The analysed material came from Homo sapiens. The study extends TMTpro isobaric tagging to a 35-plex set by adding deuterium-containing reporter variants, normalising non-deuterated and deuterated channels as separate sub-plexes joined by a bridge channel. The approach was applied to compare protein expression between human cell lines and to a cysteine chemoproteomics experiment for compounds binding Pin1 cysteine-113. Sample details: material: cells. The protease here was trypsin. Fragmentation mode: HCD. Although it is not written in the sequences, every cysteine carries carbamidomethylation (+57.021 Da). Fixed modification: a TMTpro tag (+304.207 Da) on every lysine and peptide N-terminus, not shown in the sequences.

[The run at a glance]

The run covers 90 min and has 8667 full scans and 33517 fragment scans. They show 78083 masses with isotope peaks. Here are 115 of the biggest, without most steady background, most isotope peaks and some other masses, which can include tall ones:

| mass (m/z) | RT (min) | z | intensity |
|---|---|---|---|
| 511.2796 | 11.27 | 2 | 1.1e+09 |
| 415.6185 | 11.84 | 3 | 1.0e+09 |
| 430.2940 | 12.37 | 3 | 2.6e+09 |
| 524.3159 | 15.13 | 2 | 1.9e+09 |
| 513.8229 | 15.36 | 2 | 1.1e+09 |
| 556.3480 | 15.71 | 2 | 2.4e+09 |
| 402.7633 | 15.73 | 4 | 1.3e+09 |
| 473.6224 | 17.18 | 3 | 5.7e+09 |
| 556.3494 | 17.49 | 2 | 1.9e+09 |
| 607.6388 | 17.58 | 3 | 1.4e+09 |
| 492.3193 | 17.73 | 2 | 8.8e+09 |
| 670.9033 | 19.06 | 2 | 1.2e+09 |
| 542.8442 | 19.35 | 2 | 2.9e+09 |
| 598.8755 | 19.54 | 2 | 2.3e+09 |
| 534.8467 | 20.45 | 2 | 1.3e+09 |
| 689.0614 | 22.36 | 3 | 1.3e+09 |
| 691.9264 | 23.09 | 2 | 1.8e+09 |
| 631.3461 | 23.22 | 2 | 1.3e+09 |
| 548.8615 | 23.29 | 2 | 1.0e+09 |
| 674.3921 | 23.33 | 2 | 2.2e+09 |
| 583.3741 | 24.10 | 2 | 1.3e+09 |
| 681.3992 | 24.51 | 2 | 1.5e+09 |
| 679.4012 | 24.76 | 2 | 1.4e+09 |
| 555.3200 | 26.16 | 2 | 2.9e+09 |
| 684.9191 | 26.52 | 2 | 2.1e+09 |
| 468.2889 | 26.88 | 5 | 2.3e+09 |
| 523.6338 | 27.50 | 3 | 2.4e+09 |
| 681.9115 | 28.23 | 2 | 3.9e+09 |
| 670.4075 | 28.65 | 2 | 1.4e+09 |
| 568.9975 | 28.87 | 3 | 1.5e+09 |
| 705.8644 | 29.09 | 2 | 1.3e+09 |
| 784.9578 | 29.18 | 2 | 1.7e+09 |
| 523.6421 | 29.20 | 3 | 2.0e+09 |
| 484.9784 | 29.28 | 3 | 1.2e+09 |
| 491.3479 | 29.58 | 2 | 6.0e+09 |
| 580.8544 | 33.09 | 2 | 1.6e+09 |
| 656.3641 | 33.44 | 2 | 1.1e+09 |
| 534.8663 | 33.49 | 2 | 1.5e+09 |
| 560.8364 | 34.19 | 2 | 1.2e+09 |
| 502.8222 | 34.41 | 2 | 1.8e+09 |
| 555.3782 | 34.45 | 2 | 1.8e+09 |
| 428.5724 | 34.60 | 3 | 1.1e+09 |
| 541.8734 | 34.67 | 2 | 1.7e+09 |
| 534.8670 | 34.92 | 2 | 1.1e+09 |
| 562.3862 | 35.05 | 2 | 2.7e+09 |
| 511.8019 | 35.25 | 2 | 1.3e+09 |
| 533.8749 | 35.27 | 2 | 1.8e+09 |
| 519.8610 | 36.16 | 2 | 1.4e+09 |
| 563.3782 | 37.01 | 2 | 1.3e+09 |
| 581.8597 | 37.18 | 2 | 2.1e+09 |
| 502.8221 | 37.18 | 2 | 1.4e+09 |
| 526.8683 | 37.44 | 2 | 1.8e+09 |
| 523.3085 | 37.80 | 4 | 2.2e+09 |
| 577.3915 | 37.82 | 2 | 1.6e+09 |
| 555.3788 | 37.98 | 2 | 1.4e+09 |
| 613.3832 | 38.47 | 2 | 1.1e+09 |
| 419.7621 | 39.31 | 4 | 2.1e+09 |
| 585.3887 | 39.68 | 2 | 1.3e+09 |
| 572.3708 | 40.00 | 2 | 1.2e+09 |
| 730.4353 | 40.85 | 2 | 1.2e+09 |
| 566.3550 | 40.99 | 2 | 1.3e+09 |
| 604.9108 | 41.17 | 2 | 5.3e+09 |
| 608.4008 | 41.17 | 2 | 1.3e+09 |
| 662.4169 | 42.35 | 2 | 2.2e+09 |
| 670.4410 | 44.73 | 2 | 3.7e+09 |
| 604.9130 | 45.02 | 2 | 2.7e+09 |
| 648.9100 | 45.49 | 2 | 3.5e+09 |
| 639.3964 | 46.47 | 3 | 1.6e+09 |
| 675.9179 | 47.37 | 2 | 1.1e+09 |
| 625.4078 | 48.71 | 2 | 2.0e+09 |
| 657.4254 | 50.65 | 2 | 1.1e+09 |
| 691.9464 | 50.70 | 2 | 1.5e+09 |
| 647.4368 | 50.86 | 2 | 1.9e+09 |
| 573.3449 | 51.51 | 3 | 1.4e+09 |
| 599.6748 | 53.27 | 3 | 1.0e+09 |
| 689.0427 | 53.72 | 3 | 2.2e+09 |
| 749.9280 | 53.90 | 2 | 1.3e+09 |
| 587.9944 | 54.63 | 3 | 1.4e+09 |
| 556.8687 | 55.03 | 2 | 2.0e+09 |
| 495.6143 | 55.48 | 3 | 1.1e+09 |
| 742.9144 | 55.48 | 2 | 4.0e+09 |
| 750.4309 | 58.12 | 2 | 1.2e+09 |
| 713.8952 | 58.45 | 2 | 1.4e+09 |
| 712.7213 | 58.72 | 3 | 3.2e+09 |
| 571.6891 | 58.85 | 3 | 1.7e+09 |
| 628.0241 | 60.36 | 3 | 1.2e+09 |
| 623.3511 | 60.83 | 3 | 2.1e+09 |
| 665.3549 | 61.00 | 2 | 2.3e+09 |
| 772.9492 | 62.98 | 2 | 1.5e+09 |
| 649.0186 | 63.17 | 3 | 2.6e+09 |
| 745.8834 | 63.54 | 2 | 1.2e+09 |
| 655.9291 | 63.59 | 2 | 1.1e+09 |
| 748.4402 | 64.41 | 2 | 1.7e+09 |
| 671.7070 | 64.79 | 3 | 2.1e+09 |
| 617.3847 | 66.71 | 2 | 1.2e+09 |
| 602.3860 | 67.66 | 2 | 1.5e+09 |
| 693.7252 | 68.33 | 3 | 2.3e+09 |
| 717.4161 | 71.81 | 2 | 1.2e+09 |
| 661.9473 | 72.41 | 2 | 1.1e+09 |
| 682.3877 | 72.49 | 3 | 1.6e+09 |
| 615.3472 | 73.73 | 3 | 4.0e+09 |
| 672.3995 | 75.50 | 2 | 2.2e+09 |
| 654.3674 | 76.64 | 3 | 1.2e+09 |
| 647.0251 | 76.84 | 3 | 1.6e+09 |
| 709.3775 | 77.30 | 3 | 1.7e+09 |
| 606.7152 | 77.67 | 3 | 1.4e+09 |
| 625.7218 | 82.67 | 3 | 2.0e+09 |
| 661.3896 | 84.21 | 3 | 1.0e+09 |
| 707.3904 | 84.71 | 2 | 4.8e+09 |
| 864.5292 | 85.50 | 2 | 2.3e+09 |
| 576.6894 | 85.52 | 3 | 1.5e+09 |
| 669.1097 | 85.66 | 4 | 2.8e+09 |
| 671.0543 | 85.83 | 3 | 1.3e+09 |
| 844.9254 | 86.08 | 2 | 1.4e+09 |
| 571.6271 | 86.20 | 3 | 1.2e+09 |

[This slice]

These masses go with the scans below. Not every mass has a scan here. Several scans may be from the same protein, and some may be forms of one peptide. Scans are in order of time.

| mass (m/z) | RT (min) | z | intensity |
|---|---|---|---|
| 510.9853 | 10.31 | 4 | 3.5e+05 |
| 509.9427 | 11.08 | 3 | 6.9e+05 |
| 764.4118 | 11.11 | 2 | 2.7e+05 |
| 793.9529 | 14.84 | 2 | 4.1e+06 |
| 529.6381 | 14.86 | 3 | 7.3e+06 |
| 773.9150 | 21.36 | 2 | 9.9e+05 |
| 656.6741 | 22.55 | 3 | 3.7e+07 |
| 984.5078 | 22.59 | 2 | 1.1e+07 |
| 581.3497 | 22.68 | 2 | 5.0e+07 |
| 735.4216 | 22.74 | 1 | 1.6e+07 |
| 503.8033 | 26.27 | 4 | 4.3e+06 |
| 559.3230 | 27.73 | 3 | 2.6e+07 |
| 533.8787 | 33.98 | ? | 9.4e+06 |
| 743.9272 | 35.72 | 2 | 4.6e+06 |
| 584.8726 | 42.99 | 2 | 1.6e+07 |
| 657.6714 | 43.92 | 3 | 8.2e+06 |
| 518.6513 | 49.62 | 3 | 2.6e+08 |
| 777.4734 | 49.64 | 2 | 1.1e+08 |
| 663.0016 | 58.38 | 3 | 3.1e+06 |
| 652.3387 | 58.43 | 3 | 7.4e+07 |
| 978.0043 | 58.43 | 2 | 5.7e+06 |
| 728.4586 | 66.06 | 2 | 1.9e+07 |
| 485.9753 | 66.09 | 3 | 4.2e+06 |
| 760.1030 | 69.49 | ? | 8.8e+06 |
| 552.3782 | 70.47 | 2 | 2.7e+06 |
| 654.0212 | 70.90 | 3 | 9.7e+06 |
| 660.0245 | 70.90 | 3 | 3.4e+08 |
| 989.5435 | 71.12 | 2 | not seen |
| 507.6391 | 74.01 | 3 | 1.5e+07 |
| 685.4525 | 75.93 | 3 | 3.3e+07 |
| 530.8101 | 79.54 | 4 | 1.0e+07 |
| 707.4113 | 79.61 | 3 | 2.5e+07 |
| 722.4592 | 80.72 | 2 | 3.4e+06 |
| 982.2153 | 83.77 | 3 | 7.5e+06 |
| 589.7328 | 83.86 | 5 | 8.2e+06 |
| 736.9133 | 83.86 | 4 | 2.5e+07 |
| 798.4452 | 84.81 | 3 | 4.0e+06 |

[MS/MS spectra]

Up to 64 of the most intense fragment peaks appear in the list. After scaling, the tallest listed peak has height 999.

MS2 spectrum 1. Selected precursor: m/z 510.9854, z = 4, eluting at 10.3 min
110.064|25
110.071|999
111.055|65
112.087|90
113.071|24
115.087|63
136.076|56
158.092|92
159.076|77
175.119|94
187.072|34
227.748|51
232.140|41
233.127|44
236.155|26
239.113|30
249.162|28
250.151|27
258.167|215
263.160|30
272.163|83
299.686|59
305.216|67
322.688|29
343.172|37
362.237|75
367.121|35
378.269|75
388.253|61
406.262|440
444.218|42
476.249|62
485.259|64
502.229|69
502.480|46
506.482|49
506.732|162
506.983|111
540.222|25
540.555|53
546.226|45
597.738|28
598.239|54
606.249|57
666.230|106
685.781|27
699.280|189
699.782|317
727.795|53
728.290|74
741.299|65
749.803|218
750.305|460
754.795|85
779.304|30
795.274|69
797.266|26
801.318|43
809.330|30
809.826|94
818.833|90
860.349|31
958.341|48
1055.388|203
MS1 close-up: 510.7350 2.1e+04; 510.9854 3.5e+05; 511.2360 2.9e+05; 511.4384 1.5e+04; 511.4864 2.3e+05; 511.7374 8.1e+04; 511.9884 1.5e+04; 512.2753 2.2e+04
Peptide matches: {"THTGERPYACGDCGR": "70%"}
From: Zinc finger protein 837 (ZNF837, Q96EG3), if the peptide is right
Annotated peaks: H immonium (110.071), b1 (406.262), y12 2+ 13C (699.782), y13 2+ (749.803), y9 (1055.388), y12 2+ (699.280), precursor-NH3 4+ (506.732), precursor-NH3 4+ 13C (506.983), y14-NH3 2+ (809.826), y1 (175.119), y1-NH3 (158.092), R-NH3 immonium (112.087), b2 2+ (272.163), TG internal (159.076), a1 (378.269), y7 (795.274), y13-NH3 2+ (741.299), b6-NH3 2+ (485.259), y10 2+ (606.249), Y immonium (136.076), precursor-H2O 4+ (506.482), y8 (958.341), TGER internal (444.218), y2 (232.140), GE internal (187.072), HT internal (239.113), b2-H2O 2+ (263.160), y14-H2O 2+ (809.330), b3 2+ (322.688), y10-NH3 2+ (597.738)

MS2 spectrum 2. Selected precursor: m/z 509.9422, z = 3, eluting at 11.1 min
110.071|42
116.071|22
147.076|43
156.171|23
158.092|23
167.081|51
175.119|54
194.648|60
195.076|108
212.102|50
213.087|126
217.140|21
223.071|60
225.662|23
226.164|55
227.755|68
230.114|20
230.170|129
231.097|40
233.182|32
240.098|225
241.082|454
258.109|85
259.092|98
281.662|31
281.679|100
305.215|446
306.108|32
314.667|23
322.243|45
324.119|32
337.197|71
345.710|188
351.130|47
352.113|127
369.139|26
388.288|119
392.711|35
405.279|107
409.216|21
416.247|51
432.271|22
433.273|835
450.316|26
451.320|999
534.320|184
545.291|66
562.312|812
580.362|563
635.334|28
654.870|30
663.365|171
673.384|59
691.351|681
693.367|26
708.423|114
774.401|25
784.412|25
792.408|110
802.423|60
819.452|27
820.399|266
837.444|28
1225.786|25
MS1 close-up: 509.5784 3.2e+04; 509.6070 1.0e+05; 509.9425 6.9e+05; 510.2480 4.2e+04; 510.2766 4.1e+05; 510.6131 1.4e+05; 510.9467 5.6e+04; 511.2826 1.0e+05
Peptide matches: {"QEEEQEK": "98%"}
From: RNA polymerase-associated protein RTF1 homolog (RTF1, Q92541)
Annotated peaks: y1 (451.320), b1 (433.273), b2 (562.312), b3 (691.351), y2 (580.362), EE-H2O internal (241.082), cleaved tag (305.215), b4 (820.399), EQ-H2O internal (240.098), y3-H2O 2+ (345.710), a2 (534.320), a3 (663.365), y3 (708.423), a4 (792.408), a1 (405.279), y2-H2O 2+ (281.679), EE internal (259.092), EQ internal (258.109), b2-NH3 (545.291), y1 2+ (226.164), EE-CO internal (231.097), y4-H2O (819.452), EQ-CO internal (230.114)

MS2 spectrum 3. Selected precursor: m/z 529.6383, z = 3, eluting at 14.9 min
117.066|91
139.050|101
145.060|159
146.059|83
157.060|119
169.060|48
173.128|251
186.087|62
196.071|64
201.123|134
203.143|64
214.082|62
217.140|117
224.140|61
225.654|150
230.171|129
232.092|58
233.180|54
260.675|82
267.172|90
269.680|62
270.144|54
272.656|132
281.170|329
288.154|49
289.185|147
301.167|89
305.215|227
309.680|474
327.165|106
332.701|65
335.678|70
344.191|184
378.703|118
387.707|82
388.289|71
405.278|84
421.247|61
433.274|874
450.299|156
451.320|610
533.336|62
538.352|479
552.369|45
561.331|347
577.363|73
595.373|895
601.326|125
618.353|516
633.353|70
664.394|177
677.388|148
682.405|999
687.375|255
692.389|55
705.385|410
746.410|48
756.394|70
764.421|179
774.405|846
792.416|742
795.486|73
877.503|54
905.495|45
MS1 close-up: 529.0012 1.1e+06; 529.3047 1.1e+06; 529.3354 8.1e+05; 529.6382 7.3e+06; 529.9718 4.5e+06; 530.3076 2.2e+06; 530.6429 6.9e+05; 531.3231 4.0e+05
Peptide matches: {"QQGSSLSGSK": "99%"}
From: ARF GTPase-activating protein GIT2 (GIT2, Q14161)
Annotated peaks: y4 (682.405), y3 (595.373), b1 (433.274), b5-H2O (774.405), b5 (792.416), y1 (451.320), b3 (618.353), y2 (538.352), b4 (705.385), b2 (561.331), b4-H2O (687.375), SL-CO internal (173.128), cleaved tag (305.215), a5 (764.421), y4-H2O (664.394), GS internal (145.060), a4 (677.388), y3-H2O 2+ (289.185), SL internal (201.123), b3-NH3 (601.326), GS-CO internal (117.066), a1 (405.278), y2-H2O 2+ (260.675), y3-H2O (577.363), y5 (795.486), y4-H2O 2+ (332.701), a2 (533.336), y2 2+ (269.680), GSS-H2O internal (214.082), QG internal (186.087), GSS internal (232.092), a6 (877.503), SSL-H2O internal (270.144), SSL internal (288.154), b6 (905.495)

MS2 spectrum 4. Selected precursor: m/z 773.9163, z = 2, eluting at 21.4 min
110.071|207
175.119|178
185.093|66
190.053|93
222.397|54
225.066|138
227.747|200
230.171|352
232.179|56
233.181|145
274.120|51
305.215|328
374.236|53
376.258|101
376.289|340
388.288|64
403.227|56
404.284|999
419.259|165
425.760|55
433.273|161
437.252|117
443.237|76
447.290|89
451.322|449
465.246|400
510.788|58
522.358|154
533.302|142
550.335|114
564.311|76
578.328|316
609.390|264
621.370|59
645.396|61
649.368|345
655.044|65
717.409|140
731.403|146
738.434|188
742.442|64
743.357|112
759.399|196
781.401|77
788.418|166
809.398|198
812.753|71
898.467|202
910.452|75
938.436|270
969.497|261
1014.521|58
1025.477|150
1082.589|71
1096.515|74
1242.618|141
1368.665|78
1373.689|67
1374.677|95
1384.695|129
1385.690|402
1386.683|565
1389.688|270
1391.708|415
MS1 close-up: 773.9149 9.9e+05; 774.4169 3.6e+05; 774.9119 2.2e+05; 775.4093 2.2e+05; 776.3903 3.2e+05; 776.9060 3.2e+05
Peptide matches: {"CLACESAK": "99%"}
From: Nuclear pore complex protein Nup153 (NUP153, P49790)
Annotated peaks: y1 (451.322), b1 (465.246), b3 (649.368), cleaved tag (305.215), b2 (578.328), b5 (938.436), y3 (609.390), y6 (969.497), y5 (898.467), b4 (809.398), y4 (738.434), y2 (522.358), b6 (1025.477), a1 (437.252), a2 (550.335), a4 (781.401), a5 (910.452), b7 (1096.515), y7 (1082.589), a3 (621.370)

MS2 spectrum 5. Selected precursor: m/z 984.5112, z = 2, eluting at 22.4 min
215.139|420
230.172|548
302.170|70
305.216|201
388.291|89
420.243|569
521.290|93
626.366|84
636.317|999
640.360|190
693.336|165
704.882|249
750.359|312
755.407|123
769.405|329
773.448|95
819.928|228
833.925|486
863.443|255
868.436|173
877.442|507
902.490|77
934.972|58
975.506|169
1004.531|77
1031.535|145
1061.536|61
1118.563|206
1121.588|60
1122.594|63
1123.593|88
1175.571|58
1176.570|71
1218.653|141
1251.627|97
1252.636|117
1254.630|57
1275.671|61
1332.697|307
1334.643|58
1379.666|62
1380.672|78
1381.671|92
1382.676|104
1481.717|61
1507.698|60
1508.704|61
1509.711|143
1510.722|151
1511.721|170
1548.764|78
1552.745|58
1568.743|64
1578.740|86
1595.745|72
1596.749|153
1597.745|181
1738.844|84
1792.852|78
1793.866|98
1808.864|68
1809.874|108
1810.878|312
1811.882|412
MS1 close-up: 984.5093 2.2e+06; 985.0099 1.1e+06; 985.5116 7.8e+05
Peptide matches: {"DTDGGPKEEESPV": "99%"}
From: Monocarboxylate transporter 1 (SLC16A1, P53985)
Annotated peaks: b3 (636.317), b1 (420.243), b11 2+ (877.442), b10 2+ (833.925), y2 (215.139), b9 2+ (769.405), b5 (750.359), y10 (1332.697), b8 2+ (704.882), cleaved tag (305.216), b7 2+ (640.360), b11-H2O 2+ (868.436), precursor-H2O 2+ (975.506), b4 (693.336), y8 (1218.653), b2 (521.290), y12 (1548.764), y3 (302.170), y9 (1275.671)

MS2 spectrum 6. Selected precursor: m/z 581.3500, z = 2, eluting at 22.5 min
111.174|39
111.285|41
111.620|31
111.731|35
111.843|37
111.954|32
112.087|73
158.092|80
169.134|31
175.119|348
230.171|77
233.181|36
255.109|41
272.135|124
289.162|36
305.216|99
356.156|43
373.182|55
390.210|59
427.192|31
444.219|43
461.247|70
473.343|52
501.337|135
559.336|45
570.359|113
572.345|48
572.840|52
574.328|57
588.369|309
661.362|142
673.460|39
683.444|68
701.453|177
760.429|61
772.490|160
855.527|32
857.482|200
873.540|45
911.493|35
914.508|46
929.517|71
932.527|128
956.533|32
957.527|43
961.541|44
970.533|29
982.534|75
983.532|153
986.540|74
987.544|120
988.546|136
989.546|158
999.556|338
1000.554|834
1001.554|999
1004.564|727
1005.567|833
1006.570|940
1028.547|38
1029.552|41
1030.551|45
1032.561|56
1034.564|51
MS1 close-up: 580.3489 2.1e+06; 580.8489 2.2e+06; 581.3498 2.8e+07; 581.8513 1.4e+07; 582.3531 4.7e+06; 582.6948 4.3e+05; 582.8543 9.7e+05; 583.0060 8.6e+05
Peptide matches: {"PVSIATNR": "99%"}
From: Nuclear pore complex protein Nup153 (NUP153, P49790)
Annotated peaks: y1 (175.119), b3 (588.369), b4 (701.453), b5 (772.490), y6 (661.362), b2 (501.337), y2-NH3 (272.135), b3-H2O (570.359), cleaved tag (305.216), y1-NH3 (158.092), R-NH3 immonium (112.087), y4 (461.247), b4-H2O (683.444), y7 (760.429), y3 (390.210), y5 (574.328), y3-NH3 (373.182), precursor-NH3 2+ (572.840), a2 (473.343), precursor-H2O 2+ (572.345), b6 (873.540), y4-NH3 (444.219), a4 (673.460), y2 (289.162), b6-H2O (855.527)

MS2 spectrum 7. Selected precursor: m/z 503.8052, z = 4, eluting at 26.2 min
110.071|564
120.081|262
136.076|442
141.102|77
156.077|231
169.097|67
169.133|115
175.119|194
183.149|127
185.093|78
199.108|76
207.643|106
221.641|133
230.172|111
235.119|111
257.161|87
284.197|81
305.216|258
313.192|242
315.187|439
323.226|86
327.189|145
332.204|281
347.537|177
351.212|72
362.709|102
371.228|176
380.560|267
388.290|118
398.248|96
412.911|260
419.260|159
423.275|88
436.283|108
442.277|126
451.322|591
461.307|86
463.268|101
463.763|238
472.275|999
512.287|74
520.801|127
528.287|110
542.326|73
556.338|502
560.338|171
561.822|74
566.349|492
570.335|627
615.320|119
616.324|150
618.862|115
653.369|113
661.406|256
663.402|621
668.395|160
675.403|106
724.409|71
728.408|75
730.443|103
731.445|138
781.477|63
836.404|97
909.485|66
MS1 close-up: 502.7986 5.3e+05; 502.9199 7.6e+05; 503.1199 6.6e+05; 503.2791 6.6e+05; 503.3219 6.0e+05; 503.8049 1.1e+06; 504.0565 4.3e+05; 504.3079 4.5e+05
Peptide matches: {"RRPNDPVPIPDK": "90%"}
From: Sin3 histone deacetylase corepressor complex component SDS3 (SUDS3, Q9H7L9)
Annotated peaks: b5 2+ (472.275), b7 2+ (570.335), y3 (663.402), y1 (451.322), y2 (566.349), b5 3+ (315.187), y3 2+ (332.204), b7 3+ (380.560), b8 3+ (412.911), cleaved tag (305.216), b5-NH3 2+ (463.763), b6 3+ (347.537), b6 2+ (520.801), b8 2+ (618.862), b9 2+ (675.403), b5-H2O 2+ (463.268), b6-NH3 2+ (512.287), b7-NH3 2+ (561.822)

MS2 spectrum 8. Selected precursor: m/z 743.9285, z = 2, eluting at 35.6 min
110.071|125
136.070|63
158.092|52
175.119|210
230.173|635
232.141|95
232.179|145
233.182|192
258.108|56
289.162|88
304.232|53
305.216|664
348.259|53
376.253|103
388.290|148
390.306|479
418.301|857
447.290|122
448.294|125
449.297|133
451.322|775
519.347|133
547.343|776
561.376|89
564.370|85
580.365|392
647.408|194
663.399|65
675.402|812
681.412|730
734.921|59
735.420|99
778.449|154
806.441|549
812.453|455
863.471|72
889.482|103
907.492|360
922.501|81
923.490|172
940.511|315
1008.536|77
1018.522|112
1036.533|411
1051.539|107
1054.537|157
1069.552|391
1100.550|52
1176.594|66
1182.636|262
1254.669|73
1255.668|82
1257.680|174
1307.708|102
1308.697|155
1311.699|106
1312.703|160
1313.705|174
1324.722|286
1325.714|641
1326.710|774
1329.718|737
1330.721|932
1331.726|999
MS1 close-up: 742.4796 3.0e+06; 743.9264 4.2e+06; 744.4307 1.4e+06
Peptide matches: {"LEQMTEK": "99%"}
From: RNA polymerase-associated protein RTF1 homolog (RTF1, Q92541)
Annotated peaks: b1 (418.301), b3 (675.402), b2 (547.343), y1 (451.322), y3 (681.412), cleaved tag (305.216), b4 (806.441), a1 (390.306), y4 (812.453), b6 (1036.533), y2 (580.365), y6 (1069.552), b5 (907.492), y5 (940.511), a3 (647.408), y5-NH3 (923.490), a4 (778.449), a2 (519.347), b6-H2O (1018.522), y6-H2O (1051.539), b5-H2O (889.482), precursor-NH3 2+ (735.420), y5-H2O (922.501), a6 (1008.536), y3-H2O (663.399), precursor-H2O 2+ (734.921), EQ internal (258.108)

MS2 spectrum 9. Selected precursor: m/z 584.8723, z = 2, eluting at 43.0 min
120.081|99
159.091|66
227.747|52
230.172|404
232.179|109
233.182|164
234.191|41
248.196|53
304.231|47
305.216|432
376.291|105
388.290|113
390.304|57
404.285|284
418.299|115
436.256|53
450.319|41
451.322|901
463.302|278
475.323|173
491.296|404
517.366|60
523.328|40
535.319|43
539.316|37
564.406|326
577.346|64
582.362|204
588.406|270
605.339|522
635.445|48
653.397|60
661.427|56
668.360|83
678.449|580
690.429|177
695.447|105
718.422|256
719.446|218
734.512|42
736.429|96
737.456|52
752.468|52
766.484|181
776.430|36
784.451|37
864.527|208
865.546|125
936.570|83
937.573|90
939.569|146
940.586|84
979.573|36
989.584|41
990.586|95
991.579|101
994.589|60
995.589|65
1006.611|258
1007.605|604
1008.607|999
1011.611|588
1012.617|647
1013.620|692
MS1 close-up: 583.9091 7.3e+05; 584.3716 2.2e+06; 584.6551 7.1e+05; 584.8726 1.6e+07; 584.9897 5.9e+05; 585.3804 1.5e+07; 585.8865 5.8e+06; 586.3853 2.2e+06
Peptide matches: no confident match

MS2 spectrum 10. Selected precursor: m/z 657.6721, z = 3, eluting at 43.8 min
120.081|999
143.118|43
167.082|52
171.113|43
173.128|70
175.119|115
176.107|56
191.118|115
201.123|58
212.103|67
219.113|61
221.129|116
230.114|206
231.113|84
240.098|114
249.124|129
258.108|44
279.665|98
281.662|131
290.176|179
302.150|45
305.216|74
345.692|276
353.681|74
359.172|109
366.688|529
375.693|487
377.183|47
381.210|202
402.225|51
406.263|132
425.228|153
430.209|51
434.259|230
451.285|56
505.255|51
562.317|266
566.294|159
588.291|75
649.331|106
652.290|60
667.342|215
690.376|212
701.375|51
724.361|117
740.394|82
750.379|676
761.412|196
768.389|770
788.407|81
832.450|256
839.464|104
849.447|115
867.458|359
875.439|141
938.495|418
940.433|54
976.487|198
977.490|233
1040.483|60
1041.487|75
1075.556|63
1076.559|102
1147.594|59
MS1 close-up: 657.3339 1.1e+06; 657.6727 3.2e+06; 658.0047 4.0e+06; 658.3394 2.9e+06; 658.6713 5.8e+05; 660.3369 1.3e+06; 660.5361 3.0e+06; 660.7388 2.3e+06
Peptide matches: {"EQQAAVTSSIM(ox)QAMR": "85%"}
From: Enhancer of mRNA-decapping protein 4 (EDC4, Q6P2E9)
Annotated peaks: b2 (562.317), b5 (832.450), y9-CH4SO 13C (977.490), b1 (434.259), b3 (690.376), y9-CH4SO (976.487), b4 (761.412), y8-CH4SO (875.439), a1 (406.263), y1 (175.119), y7-CH4SO (788.407), y5-CH4SO (588.291), y9 13C (1041.487), cleaved tag (305.216), y10-CH4SO (1075.556), y5 (652.290), y9 (1040.483), y4 (505.255), y6-CH4SO (701.375)

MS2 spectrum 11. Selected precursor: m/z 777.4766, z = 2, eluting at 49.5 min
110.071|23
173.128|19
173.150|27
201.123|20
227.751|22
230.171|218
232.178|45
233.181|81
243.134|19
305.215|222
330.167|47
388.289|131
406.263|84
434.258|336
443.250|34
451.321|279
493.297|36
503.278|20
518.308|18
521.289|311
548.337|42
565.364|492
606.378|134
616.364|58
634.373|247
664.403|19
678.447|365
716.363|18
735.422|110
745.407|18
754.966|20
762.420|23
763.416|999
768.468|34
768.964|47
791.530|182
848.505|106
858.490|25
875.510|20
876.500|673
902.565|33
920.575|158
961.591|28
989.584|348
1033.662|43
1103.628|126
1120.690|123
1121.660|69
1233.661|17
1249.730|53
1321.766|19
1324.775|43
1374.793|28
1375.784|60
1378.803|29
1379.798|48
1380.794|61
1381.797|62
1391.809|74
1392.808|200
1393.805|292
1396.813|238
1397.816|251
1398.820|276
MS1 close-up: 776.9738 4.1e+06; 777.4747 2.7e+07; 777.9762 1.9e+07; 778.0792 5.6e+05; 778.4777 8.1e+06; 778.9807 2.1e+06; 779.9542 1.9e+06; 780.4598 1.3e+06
Peptide matches: {"ESIEIINK": "99%"}
From: Ornithine aminotransferase, mitochondrial (OAT, P04181)
Annotated peaks: b4 (763.416), b5 (876.500), y2 (565.364), y3 (678.447), b6 (989.584), b1 (434.258), b2 (521.289), y1 (451.321), b3 (634.373), cleaved tag (305.215), y4 (791.530), y5 (920.575), a3 (606.378), b7 (1103.628), y7 (1120.690), a4 (735.422), a5 (848.505), a1 (406.263), b3-H2O (616.364), precursor-NH3 2+ (768.964), SIE internal (330.167), y6 (1033.662), y2-NH3 (548.337), a2 (493.297), precursor-H2O 2+ (768.468), SIEI internal (443.250), y5-H2O (902.565), a6 (961.591), b5-H2O (858.490), b2-H2O (503.278), SI internal (201.123), SI-CO internal (173.128), IE internal (243.134), b4-H2O (745.407)

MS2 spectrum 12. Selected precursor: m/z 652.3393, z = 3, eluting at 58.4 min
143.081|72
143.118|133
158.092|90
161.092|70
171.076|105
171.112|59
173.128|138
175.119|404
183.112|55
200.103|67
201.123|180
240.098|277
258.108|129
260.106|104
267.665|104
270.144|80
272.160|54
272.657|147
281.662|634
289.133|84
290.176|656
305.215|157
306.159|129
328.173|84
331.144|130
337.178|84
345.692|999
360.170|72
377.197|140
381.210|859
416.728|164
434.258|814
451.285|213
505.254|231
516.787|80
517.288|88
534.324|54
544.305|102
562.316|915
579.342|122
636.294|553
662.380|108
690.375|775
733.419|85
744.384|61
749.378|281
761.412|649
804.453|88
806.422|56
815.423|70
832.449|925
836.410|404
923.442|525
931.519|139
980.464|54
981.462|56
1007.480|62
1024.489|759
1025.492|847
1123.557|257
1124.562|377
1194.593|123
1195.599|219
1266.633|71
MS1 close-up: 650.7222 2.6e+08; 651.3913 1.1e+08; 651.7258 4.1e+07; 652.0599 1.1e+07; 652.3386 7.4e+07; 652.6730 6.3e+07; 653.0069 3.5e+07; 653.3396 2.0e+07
Relative to scan 10, this peptide measures about 16.00 Da lighter. The peaks in common include that scan's b1, b2, b3, b4, b5, y1 and y4. Moved by the same mass: scan 10's y5 to 636.294, y9 to 1024.489.
Peptide matches: {"EQQAAVTSSIMQAMR": "99%"}
From: Enhancer of mRNA-decapping protein 4 (EDC4, Q6P2E9)
Annotated peaks: b5 (832.449), b2 (562.316), y9 13C (1025.492), b1 (434.258), b3 (690.375), y9 (1024.489), b4 (761.412), y5 (636.294), y8 (923.442), y1 (175.119), y7 (836.410), y6 (749.378), y10 (1123.557), y4 (505.254), VT internal (201.123), cleaved tag (305.215), y3 (377.197), b6 (931.519), VT-CO internal (173.128), AV-CO internal (143.118), MQA internal (331.144), y2 (306.159), y11 (1194.593), a3 (662.380), MQ internal (260.106), b2-H2O (544.305), y1-NH3 (158.092), a5 (804.453), a4 (733.419), y2-NH3 (289.133), AA internal (143.081), y3-NH3 (360.170), b5-NH3 (815.423), QA internal (200.103), b4-NH3 (744.384), AV internal (171.112), VT-H2O internal (183.112), AVT internal (272.160), a2 (534.324)

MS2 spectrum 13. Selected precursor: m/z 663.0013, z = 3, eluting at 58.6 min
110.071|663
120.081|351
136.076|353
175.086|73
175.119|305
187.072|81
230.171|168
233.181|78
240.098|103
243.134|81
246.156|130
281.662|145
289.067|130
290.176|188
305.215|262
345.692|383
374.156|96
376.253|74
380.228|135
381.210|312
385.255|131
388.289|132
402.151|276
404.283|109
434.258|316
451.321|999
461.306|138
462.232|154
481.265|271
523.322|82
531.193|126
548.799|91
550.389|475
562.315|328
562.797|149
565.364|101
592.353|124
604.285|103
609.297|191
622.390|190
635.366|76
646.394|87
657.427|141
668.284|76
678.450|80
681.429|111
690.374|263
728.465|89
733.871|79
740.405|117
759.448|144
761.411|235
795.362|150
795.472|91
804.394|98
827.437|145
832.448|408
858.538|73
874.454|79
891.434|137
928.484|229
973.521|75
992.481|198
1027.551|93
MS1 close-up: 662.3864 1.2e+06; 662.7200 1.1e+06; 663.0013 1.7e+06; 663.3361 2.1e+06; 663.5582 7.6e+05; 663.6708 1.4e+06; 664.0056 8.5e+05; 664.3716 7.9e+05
Relative to scan 10, the neutral mass is about 15.99 Da heavier. Shared peaks include that scan's b1, b2, b3, b4, b5 and y1. Shifted by that mass: that scan's y5 to 668.284.
Peptide matches: {"EQQAAVTSSIM(ox)QAM(ox)R": "99%"}
From: Enhancer of mRNA-decapping protein 4 (EDC4, Q6P2E9)
Annotated peaks: b5 (832.448), b2 (562.315), b1 (434.258), y1 (175.119), b3 (690.374), cleaved tag (305.215), b4 (761.411), y9-CH4SO (992.481), y8-CH4SO (891.434), y5-CH4SO (604.285), y5 (668.284)

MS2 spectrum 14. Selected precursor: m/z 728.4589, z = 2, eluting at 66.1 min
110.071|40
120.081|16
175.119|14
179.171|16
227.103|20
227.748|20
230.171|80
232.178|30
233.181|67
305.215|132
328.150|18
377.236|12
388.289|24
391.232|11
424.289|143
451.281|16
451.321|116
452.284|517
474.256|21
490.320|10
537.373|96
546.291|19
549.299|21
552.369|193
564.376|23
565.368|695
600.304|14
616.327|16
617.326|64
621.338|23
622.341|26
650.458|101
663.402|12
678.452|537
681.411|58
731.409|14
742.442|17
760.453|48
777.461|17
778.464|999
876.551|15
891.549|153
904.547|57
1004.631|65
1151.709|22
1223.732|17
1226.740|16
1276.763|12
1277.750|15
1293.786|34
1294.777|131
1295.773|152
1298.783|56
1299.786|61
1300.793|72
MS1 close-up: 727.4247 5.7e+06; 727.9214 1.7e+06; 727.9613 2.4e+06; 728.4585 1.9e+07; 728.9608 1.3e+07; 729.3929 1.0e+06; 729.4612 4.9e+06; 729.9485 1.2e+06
Peptide matches: {"FLLPETK": "99%"}
From: Solute carrier family 22 member 10 (SLC22A10, Q63ZE4) (or a close relative)
Annotated peaks: y4 (778.464), b2 (565.368), b3 (678.452), b1 (452.284), y2 (552.369), y5 (891.549), a1 (424.289), cleaved tag (305.215), y1 (451.321), a3 (650.458), a2 (537.373), y6 (1004.631), y3 (681.411), b5 (904.547), y4-H2O (760.453), PE internal (227.103), PET internal (328.150), F immonium (120.081), a5 (876.551), y3-H2O (663.402)

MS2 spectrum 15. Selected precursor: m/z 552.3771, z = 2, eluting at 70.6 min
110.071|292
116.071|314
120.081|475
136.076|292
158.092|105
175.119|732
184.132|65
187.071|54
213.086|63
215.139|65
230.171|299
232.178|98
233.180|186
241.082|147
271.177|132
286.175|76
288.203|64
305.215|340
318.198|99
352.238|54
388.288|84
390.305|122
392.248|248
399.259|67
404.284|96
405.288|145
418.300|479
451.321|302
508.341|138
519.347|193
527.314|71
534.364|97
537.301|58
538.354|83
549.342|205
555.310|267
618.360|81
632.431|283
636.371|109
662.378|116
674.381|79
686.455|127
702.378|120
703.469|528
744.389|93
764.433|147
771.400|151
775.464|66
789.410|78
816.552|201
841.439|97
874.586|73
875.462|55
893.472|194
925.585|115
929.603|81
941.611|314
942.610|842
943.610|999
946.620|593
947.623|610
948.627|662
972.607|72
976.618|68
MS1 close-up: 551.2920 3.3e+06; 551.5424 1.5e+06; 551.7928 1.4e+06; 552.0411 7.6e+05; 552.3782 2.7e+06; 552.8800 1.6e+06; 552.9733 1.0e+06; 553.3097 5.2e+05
Peptide matches: {"LTIAILR": "85%", "LTLALLR": "10%"}
From: E3 ubiquitin-protein ligase RNF123 (RNF123, Q5XPI4) (or a close relative)
Annotated peaks, assuming the first: y1 (175.119), b4 (703.469), b1 (418.300), cleaved tag (305.215), b3 (632.431), b5 (816.552), b2 (519.347), y2-NH3 (271.177), y6 (686.455), a1 (390.305), y1-NH3 (158.092), TIA internal (286.175), TIAI internal (399.259), y2 (288.203)

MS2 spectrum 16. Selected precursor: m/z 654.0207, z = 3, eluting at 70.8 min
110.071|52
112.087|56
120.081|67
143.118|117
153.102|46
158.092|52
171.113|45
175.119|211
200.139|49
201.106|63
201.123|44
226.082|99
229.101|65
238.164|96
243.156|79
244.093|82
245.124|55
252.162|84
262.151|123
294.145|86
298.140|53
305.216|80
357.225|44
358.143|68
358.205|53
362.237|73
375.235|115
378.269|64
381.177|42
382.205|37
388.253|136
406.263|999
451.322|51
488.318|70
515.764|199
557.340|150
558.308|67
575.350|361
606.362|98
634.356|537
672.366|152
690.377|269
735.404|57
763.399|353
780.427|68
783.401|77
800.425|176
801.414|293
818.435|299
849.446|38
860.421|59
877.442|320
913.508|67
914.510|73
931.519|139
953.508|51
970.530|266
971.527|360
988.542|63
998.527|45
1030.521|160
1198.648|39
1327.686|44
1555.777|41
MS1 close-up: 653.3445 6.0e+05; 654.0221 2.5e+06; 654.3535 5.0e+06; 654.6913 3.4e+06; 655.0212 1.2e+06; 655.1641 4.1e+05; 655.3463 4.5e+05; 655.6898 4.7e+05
Peptide matches: unidentified

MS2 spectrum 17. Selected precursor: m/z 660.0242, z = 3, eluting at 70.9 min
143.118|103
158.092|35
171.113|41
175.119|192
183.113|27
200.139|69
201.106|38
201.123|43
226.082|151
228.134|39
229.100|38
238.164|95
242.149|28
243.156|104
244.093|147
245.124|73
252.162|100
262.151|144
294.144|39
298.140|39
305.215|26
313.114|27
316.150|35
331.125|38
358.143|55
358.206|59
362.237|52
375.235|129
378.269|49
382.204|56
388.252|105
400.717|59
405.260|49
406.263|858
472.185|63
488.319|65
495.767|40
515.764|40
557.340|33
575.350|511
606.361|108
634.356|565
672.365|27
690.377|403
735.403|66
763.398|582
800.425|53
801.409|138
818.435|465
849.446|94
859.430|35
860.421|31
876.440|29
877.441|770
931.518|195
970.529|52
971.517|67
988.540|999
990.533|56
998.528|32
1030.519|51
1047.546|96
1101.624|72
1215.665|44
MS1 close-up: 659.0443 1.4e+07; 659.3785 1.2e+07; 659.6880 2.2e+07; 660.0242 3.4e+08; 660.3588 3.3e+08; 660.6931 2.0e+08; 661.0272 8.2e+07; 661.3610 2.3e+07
Peptide matches: {"TPMENIGLQDSLLSR": "99%"}
From: DNA replication licensing factor MCM3 (MCM3, P25205)
Annotated peaks: y9 (988.540), b1 (406.263), b5 (877.441), b4 (763.398), b3 (634.356), y5 (575.350), y7 (818.435), y6 (690.377), y8 (931.518), y1 (175.119), EN-H2O internal (226.082), EN internal (244.093), y2 (262.151), y7-NH3 (801.409), y3 (375.235), a3 (606.361), IG-CO internal (143.118), b7 (1047.546), a5 (849.446), y2-NH3 (245.124), y10 (1101.624), NI-CO internal (200.139), y9-NH3 (971.517), a4 (735.403), y4 (488.319), PMEN internal (472.185), y7-H2O 2+ (400.717), y3-NH3 (358.206), b6 (990.533), PME internal (358.143), y7-H2O (800.425), y9-H2O (970.529), b7-NH3 (1030.519), a1 (378.269), y11 (1215.665), SL internal (201.123), IG internal (171.113), NI internal (228.134), DSL-H2O internal (298.140), PM-CO internal (201.106), PM internal (229.100), QDS internal (331.125), DSL internal (316.150), y1-NH3 (158.092), b5-H2O (859.430), y5-H2O (557.340), b5-NH3 (860.421), LQ internal (242.149), y6-H2O (672.365), QDS-H2O internal (313.114), SL-H2O internal (183.113), cleaved tag (305.215)

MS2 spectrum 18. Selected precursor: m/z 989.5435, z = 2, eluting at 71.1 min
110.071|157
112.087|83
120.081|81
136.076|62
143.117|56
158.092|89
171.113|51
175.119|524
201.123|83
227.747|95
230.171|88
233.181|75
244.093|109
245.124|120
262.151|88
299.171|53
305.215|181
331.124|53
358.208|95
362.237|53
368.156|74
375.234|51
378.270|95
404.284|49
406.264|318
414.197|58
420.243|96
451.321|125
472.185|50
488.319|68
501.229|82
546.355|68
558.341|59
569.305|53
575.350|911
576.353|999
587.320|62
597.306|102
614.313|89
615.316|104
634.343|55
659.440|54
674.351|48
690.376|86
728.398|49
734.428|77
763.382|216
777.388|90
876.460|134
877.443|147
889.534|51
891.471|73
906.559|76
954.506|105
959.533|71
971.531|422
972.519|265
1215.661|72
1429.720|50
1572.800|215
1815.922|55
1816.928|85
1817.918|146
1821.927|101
Same neutral mass as scan 17, in a different charge state and at about the same time. The peaks in common include scan 17's b5, y1, y2, y3, y4, y5, y6 and y11.
Peptide matches: {"TPMENIGLQDSLLSR": "90%"}
From: DNA replication licensing factor MCM3 (MCM3, P25205)
Annotated peaks: y5 (575.350), y1 (175.119), b1 (406.264), b6-H2O (972.519), y14 (1572.800), cleaved tag (305.215), b5 (877.443), y2-NH3 (245.124), EN internal (244.093), y3-NH3 (358.208), a1 (378.270), y1-NH3 (158.092), y2 (262.151), y6 (690.376), SL internal (201.123), R-NH3 immonium (112.087), y11 (1215.661), y4 (488.319), ENIG internal (414.197), IG-CO internal (143.117), QDS internal (331.124), GLQ internal (299.171), IG internal (171.113), y3 (375.234), PMEN internal (472.185)

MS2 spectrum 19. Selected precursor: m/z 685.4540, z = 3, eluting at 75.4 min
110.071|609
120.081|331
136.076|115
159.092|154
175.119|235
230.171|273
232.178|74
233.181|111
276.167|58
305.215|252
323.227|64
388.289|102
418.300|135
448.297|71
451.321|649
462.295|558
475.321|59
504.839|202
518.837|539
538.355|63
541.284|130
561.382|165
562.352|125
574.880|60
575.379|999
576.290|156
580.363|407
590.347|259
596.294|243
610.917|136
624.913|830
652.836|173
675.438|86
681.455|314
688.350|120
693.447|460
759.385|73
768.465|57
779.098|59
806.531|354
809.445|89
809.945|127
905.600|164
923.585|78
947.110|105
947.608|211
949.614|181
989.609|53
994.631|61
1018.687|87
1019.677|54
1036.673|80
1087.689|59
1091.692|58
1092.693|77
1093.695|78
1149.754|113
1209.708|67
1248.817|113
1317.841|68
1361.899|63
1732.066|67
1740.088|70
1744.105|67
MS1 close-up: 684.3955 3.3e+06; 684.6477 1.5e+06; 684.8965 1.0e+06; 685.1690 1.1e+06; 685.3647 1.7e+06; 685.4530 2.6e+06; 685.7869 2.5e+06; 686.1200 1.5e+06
Peptide matches: {"KGEILVIIEK": "90%"}
Annotated peaks: b5 2+ (575.379), b6 2+ (624.913), y1 (451.321), b3 2+ (462.295), b4 2+ (518.837), y3 (693.447), y2 (580.363), y4 (806.531), b7 2+ (681.455), cleaved tag (305.215), y5 (905.600), y2-H2O (562.352), b6 (1248.817), b5 (1149.754), y6 (1018.687), y3-H2O (675.438), b4 (1036.673), b3 (923.585), y9 (1317.841), b7 (1361.899)

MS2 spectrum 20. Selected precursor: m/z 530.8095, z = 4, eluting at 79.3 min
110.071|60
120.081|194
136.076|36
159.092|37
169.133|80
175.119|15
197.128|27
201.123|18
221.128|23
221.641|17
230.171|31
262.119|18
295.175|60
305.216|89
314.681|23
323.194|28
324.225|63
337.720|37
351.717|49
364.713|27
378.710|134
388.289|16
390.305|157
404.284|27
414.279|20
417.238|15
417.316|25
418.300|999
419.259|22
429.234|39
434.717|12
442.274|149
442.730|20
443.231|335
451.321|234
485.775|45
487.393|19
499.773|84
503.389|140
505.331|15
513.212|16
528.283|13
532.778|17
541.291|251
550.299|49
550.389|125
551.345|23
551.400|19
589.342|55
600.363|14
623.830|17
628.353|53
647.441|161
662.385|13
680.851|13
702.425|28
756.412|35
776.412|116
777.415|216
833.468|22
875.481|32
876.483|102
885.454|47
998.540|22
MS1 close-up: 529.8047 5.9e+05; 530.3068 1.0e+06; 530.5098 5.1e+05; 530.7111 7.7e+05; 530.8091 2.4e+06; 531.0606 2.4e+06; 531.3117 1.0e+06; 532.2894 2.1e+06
Peptide matches: {"HWQEITFNLPVK": "99%"}
From: Dolichyl pyrophosphate Man9GlcNAc2 alpha-1,3-glucosyltransferase (ALG6, Q9Y672)
Annotated peaks: b4 2+ (443.231), b6-H2O 2+ (541.291), y1 (451.321), b10-NH3 2+ (777.415), F immonium (120.081), y3 (647.441), b1 (442.274), b3 2+ (378.710), y2 (550.389), cleaved tag (305.216), b5 2+ (499.773), PV-CO internal (169.133), y3 2+ (324.225), H immonium (110.071), b2 (628.353), b6 2+ (550.299), b4 (885.454), W immonium (159.092), b3 (756.412), PV internal (197.128), b2 2+ (314.681), b5 (998.540), a1 (414.279), FN internal (262.119), b7 2+ (623.830), b1 2+ (221.641), a2 (600.363), b8 2+ (680.851), b4-NH3 2+ (434.717)

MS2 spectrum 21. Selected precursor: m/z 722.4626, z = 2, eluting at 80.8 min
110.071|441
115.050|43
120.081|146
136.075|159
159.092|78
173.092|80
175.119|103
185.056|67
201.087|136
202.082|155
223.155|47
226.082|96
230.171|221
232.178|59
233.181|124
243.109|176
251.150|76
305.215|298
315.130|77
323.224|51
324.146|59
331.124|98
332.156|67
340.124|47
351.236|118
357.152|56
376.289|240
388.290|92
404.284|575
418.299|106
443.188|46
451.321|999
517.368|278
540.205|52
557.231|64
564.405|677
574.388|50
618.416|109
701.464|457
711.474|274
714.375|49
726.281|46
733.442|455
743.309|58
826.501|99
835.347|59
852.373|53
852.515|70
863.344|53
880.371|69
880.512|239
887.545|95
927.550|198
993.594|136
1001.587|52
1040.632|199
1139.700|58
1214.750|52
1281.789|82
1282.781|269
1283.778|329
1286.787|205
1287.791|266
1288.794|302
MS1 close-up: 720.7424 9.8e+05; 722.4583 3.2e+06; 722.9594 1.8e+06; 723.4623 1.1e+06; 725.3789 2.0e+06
Peptide matches: {"VITDFLK": "45%", "VLTDFIK": "45%"}
From: Nephrocystin-1 (NPHP1, O15259) (or a close relative)
Annotated peaks, assuming the first: y1 (451.321), y2 (564.405), b1 (404.284), b4 (733.442), cleaved tag (305.215), b2 (517.368), y3 (711.474), a1 (376.289), b5 (880.512), y6 (1040.632), y5 (927.550), F immonium (120.081), b6 (993.594), b3 (618.416), y4 (826.501), a5 (852.515)

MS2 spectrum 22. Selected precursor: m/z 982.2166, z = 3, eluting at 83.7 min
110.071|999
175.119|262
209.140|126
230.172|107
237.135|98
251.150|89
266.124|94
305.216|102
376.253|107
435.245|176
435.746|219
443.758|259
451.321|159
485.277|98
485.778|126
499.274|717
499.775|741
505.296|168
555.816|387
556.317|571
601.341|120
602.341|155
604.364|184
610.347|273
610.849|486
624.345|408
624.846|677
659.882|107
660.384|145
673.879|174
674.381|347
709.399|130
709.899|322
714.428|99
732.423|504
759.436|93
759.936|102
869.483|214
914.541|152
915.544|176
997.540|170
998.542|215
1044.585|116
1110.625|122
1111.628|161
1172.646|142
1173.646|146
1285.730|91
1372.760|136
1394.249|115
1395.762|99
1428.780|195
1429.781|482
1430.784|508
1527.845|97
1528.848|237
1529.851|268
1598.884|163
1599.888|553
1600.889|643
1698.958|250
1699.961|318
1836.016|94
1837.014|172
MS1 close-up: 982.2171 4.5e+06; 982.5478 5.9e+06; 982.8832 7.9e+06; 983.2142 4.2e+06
Peptide matches: {"AEVQHQLHVAVGSLQESILAQVQR": "99%"}
From: Enhancer of mRNA-decapping protein 4 (EDC4, Q6P2E9)
Annotated peaks: H immonium (110.071), b6 2+ 13C (499.775), b6 2+ (499.274), b4 (732.423), b8 2+ (624.345), b7 2+ (555.816), y1 (175.119), b5 (869.483), y13 (1428.780), b3 (604.364), b5 2+ (435.245), y8 13C (915.544), b9 2+ (673.879), b6 (997.540), b2 (505.296), y15 (1598.884), b7 13C (1111.628), y8 (914.541), b19 2+ (1172.646), b10 2+ (709.399), b7 (1110.625), y5 (601.341), b1 (376.253), cleaved tag (305.216), y6 (714.428), y14 (1527.845)

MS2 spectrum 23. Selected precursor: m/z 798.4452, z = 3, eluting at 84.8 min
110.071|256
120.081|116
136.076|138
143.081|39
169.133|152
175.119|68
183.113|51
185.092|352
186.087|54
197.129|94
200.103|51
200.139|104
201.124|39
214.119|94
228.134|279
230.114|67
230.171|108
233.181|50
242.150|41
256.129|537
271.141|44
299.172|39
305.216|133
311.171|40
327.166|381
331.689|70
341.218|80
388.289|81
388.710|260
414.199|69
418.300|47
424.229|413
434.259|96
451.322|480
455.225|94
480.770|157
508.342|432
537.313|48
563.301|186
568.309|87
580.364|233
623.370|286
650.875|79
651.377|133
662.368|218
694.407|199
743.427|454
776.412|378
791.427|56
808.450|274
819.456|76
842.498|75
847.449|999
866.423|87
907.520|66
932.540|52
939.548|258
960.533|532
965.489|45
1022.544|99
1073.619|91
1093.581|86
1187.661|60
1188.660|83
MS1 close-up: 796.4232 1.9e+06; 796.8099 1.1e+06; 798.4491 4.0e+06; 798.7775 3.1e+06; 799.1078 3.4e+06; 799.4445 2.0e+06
Peptide matches: {"EEVNAIINLADVNADGK": "99%"}
From: EF-hand calcium-binding domain-containing protein 7 (EFCAB7, A8K855)
Annotated peaks: b5 (847.449), b6 (960.533), y1 (451.322), y2 (508.342), b4 (776.412), y3 (623.370), IN internal (228.134), y5 (808.450), b3 (662.368), y4 (694.407), b2 (563.301), cleaved tag (305.216), IN-CO internal (200.139), y7 (1022.544), b1 (434.259), VN internal (214.119), b7 (1073.619), y8 (1093.581), y9-H2O (1188.660), IIN internal (341.218), a5 (819.456), EVNA internal (414.199), y6 (907.520), b8 (1187.661), y5-NH3 (791.427), NA internal (186.087), a6 (932.540), NAI internal (299.172)

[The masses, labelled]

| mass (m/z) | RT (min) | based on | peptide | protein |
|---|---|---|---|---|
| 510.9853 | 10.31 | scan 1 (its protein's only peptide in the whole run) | THTGERPYACGDCGR (uncertain) | ZNF837, if the peptide is right (rests on one peptide) |
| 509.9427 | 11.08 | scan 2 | QEEEQEK | RTF1 |
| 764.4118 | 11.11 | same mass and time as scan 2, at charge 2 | QEEEQEK | RTF1 |
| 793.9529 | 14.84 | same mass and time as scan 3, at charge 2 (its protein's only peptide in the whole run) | QQGSSLSGSK | GIT2 (rests on one peptide) |
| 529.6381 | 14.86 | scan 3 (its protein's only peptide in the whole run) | QQGSSLSGSK | GIT2 (rests on one peptide) |
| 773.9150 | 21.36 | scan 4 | CLACESAK | NUP153 |
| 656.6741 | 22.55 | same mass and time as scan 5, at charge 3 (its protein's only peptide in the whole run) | DTDGGPKEEESPV | SLC16A1 (rests on one peptide) |
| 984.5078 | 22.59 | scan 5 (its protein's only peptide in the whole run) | DTDGGPKEEESPV | SLC16A1 (rests on one peptide) |
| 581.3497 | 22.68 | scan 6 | PVSIATNR | NUP153 |
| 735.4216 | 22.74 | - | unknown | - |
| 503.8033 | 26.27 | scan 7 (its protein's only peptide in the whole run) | RRPNDPVPIPDK | SUDS3 (rests on one peptide) |
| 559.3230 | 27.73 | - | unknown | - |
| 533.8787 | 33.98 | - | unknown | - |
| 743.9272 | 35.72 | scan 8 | LEQMTEK | RTF1 |
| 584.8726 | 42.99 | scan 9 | unknown | - |
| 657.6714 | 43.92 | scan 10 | EQQAAVTSSIM(ox)QAMR | EDC4 |
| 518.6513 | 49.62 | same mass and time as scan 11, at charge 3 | ESIEIINK | OAT |
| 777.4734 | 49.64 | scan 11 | ESIEIINK | OAT |
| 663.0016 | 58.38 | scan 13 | EQQAAVTSSIM(ox)QAM(ox)R | EDC4 |
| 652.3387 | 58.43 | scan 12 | EQQAAVTSSIMQAMR | EDC4 |
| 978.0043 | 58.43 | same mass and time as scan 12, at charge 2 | EQQAAVTSSIMQAMR | EDC4 |
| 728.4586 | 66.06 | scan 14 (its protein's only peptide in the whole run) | FLLPETK | SLC22A10 (or a close relative) (rests on one peptide) |
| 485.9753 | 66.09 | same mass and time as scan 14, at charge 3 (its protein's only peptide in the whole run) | FLLPETK | SLC22A10 (or a close relative) (rests on one peptide) |
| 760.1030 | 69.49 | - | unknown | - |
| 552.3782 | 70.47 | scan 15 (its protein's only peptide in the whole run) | LTIAILR | RNF123 (or a close relative) (rests on one peptide) |
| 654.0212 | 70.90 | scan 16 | unknown | - |
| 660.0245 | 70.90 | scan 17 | TPMENIGLQDSLLSR | MCM3 |
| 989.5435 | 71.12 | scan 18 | TPMENIGLQDSLLSR | MCM3 |
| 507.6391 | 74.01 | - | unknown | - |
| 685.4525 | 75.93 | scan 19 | KGEILVIIEK | - |
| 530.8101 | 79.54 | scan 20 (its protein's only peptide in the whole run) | HWQEITFNLPVK | ALG6 (rests on one peptide) |
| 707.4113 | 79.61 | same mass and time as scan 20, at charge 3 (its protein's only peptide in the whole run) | HWQEITFNLPVK | ALG6 (rests on one peptide) |
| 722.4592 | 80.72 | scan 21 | VITDFLK (I or L uncertain) | NPHP1 (or a close relative) |
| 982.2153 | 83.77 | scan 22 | AEVQHQLHVAVGSLQESILAQVQR | EDC4 |
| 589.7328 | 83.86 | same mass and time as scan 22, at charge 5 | AEVQHQLHVAVGSLQESILAQVQR | EDC4 |
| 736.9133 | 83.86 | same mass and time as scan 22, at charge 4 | AEVQHQLHVAVGSLQESILAQVQR | EDC4 |
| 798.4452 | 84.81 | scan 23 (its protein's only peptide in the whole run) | EEVNAIINLADVNADGK | EFCAB7 (rests on one peptide) |

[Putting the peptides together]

- Scans 2 and 8: 2 peptides of RNA polymerase-associated protein RTF1 homolog (RTF1, Q92541). These scans cover residues 196-202 and 243-249 of its 710 residues.
- Scans 4 and 6: 2 peptides of Nuclear pore complex protein Nup153 (NUP153, P49790). These scans cover residues 372-379 and 871-878 of its 1475 residues.
- Scans 10, 12, 13 and 22: 2 peptides of Enhancer of mRNA-decapping protein 4 (EDC4, Q6P2E9). These scans cover residues 1198-1221 and 1233-1247 of its 1401 residues.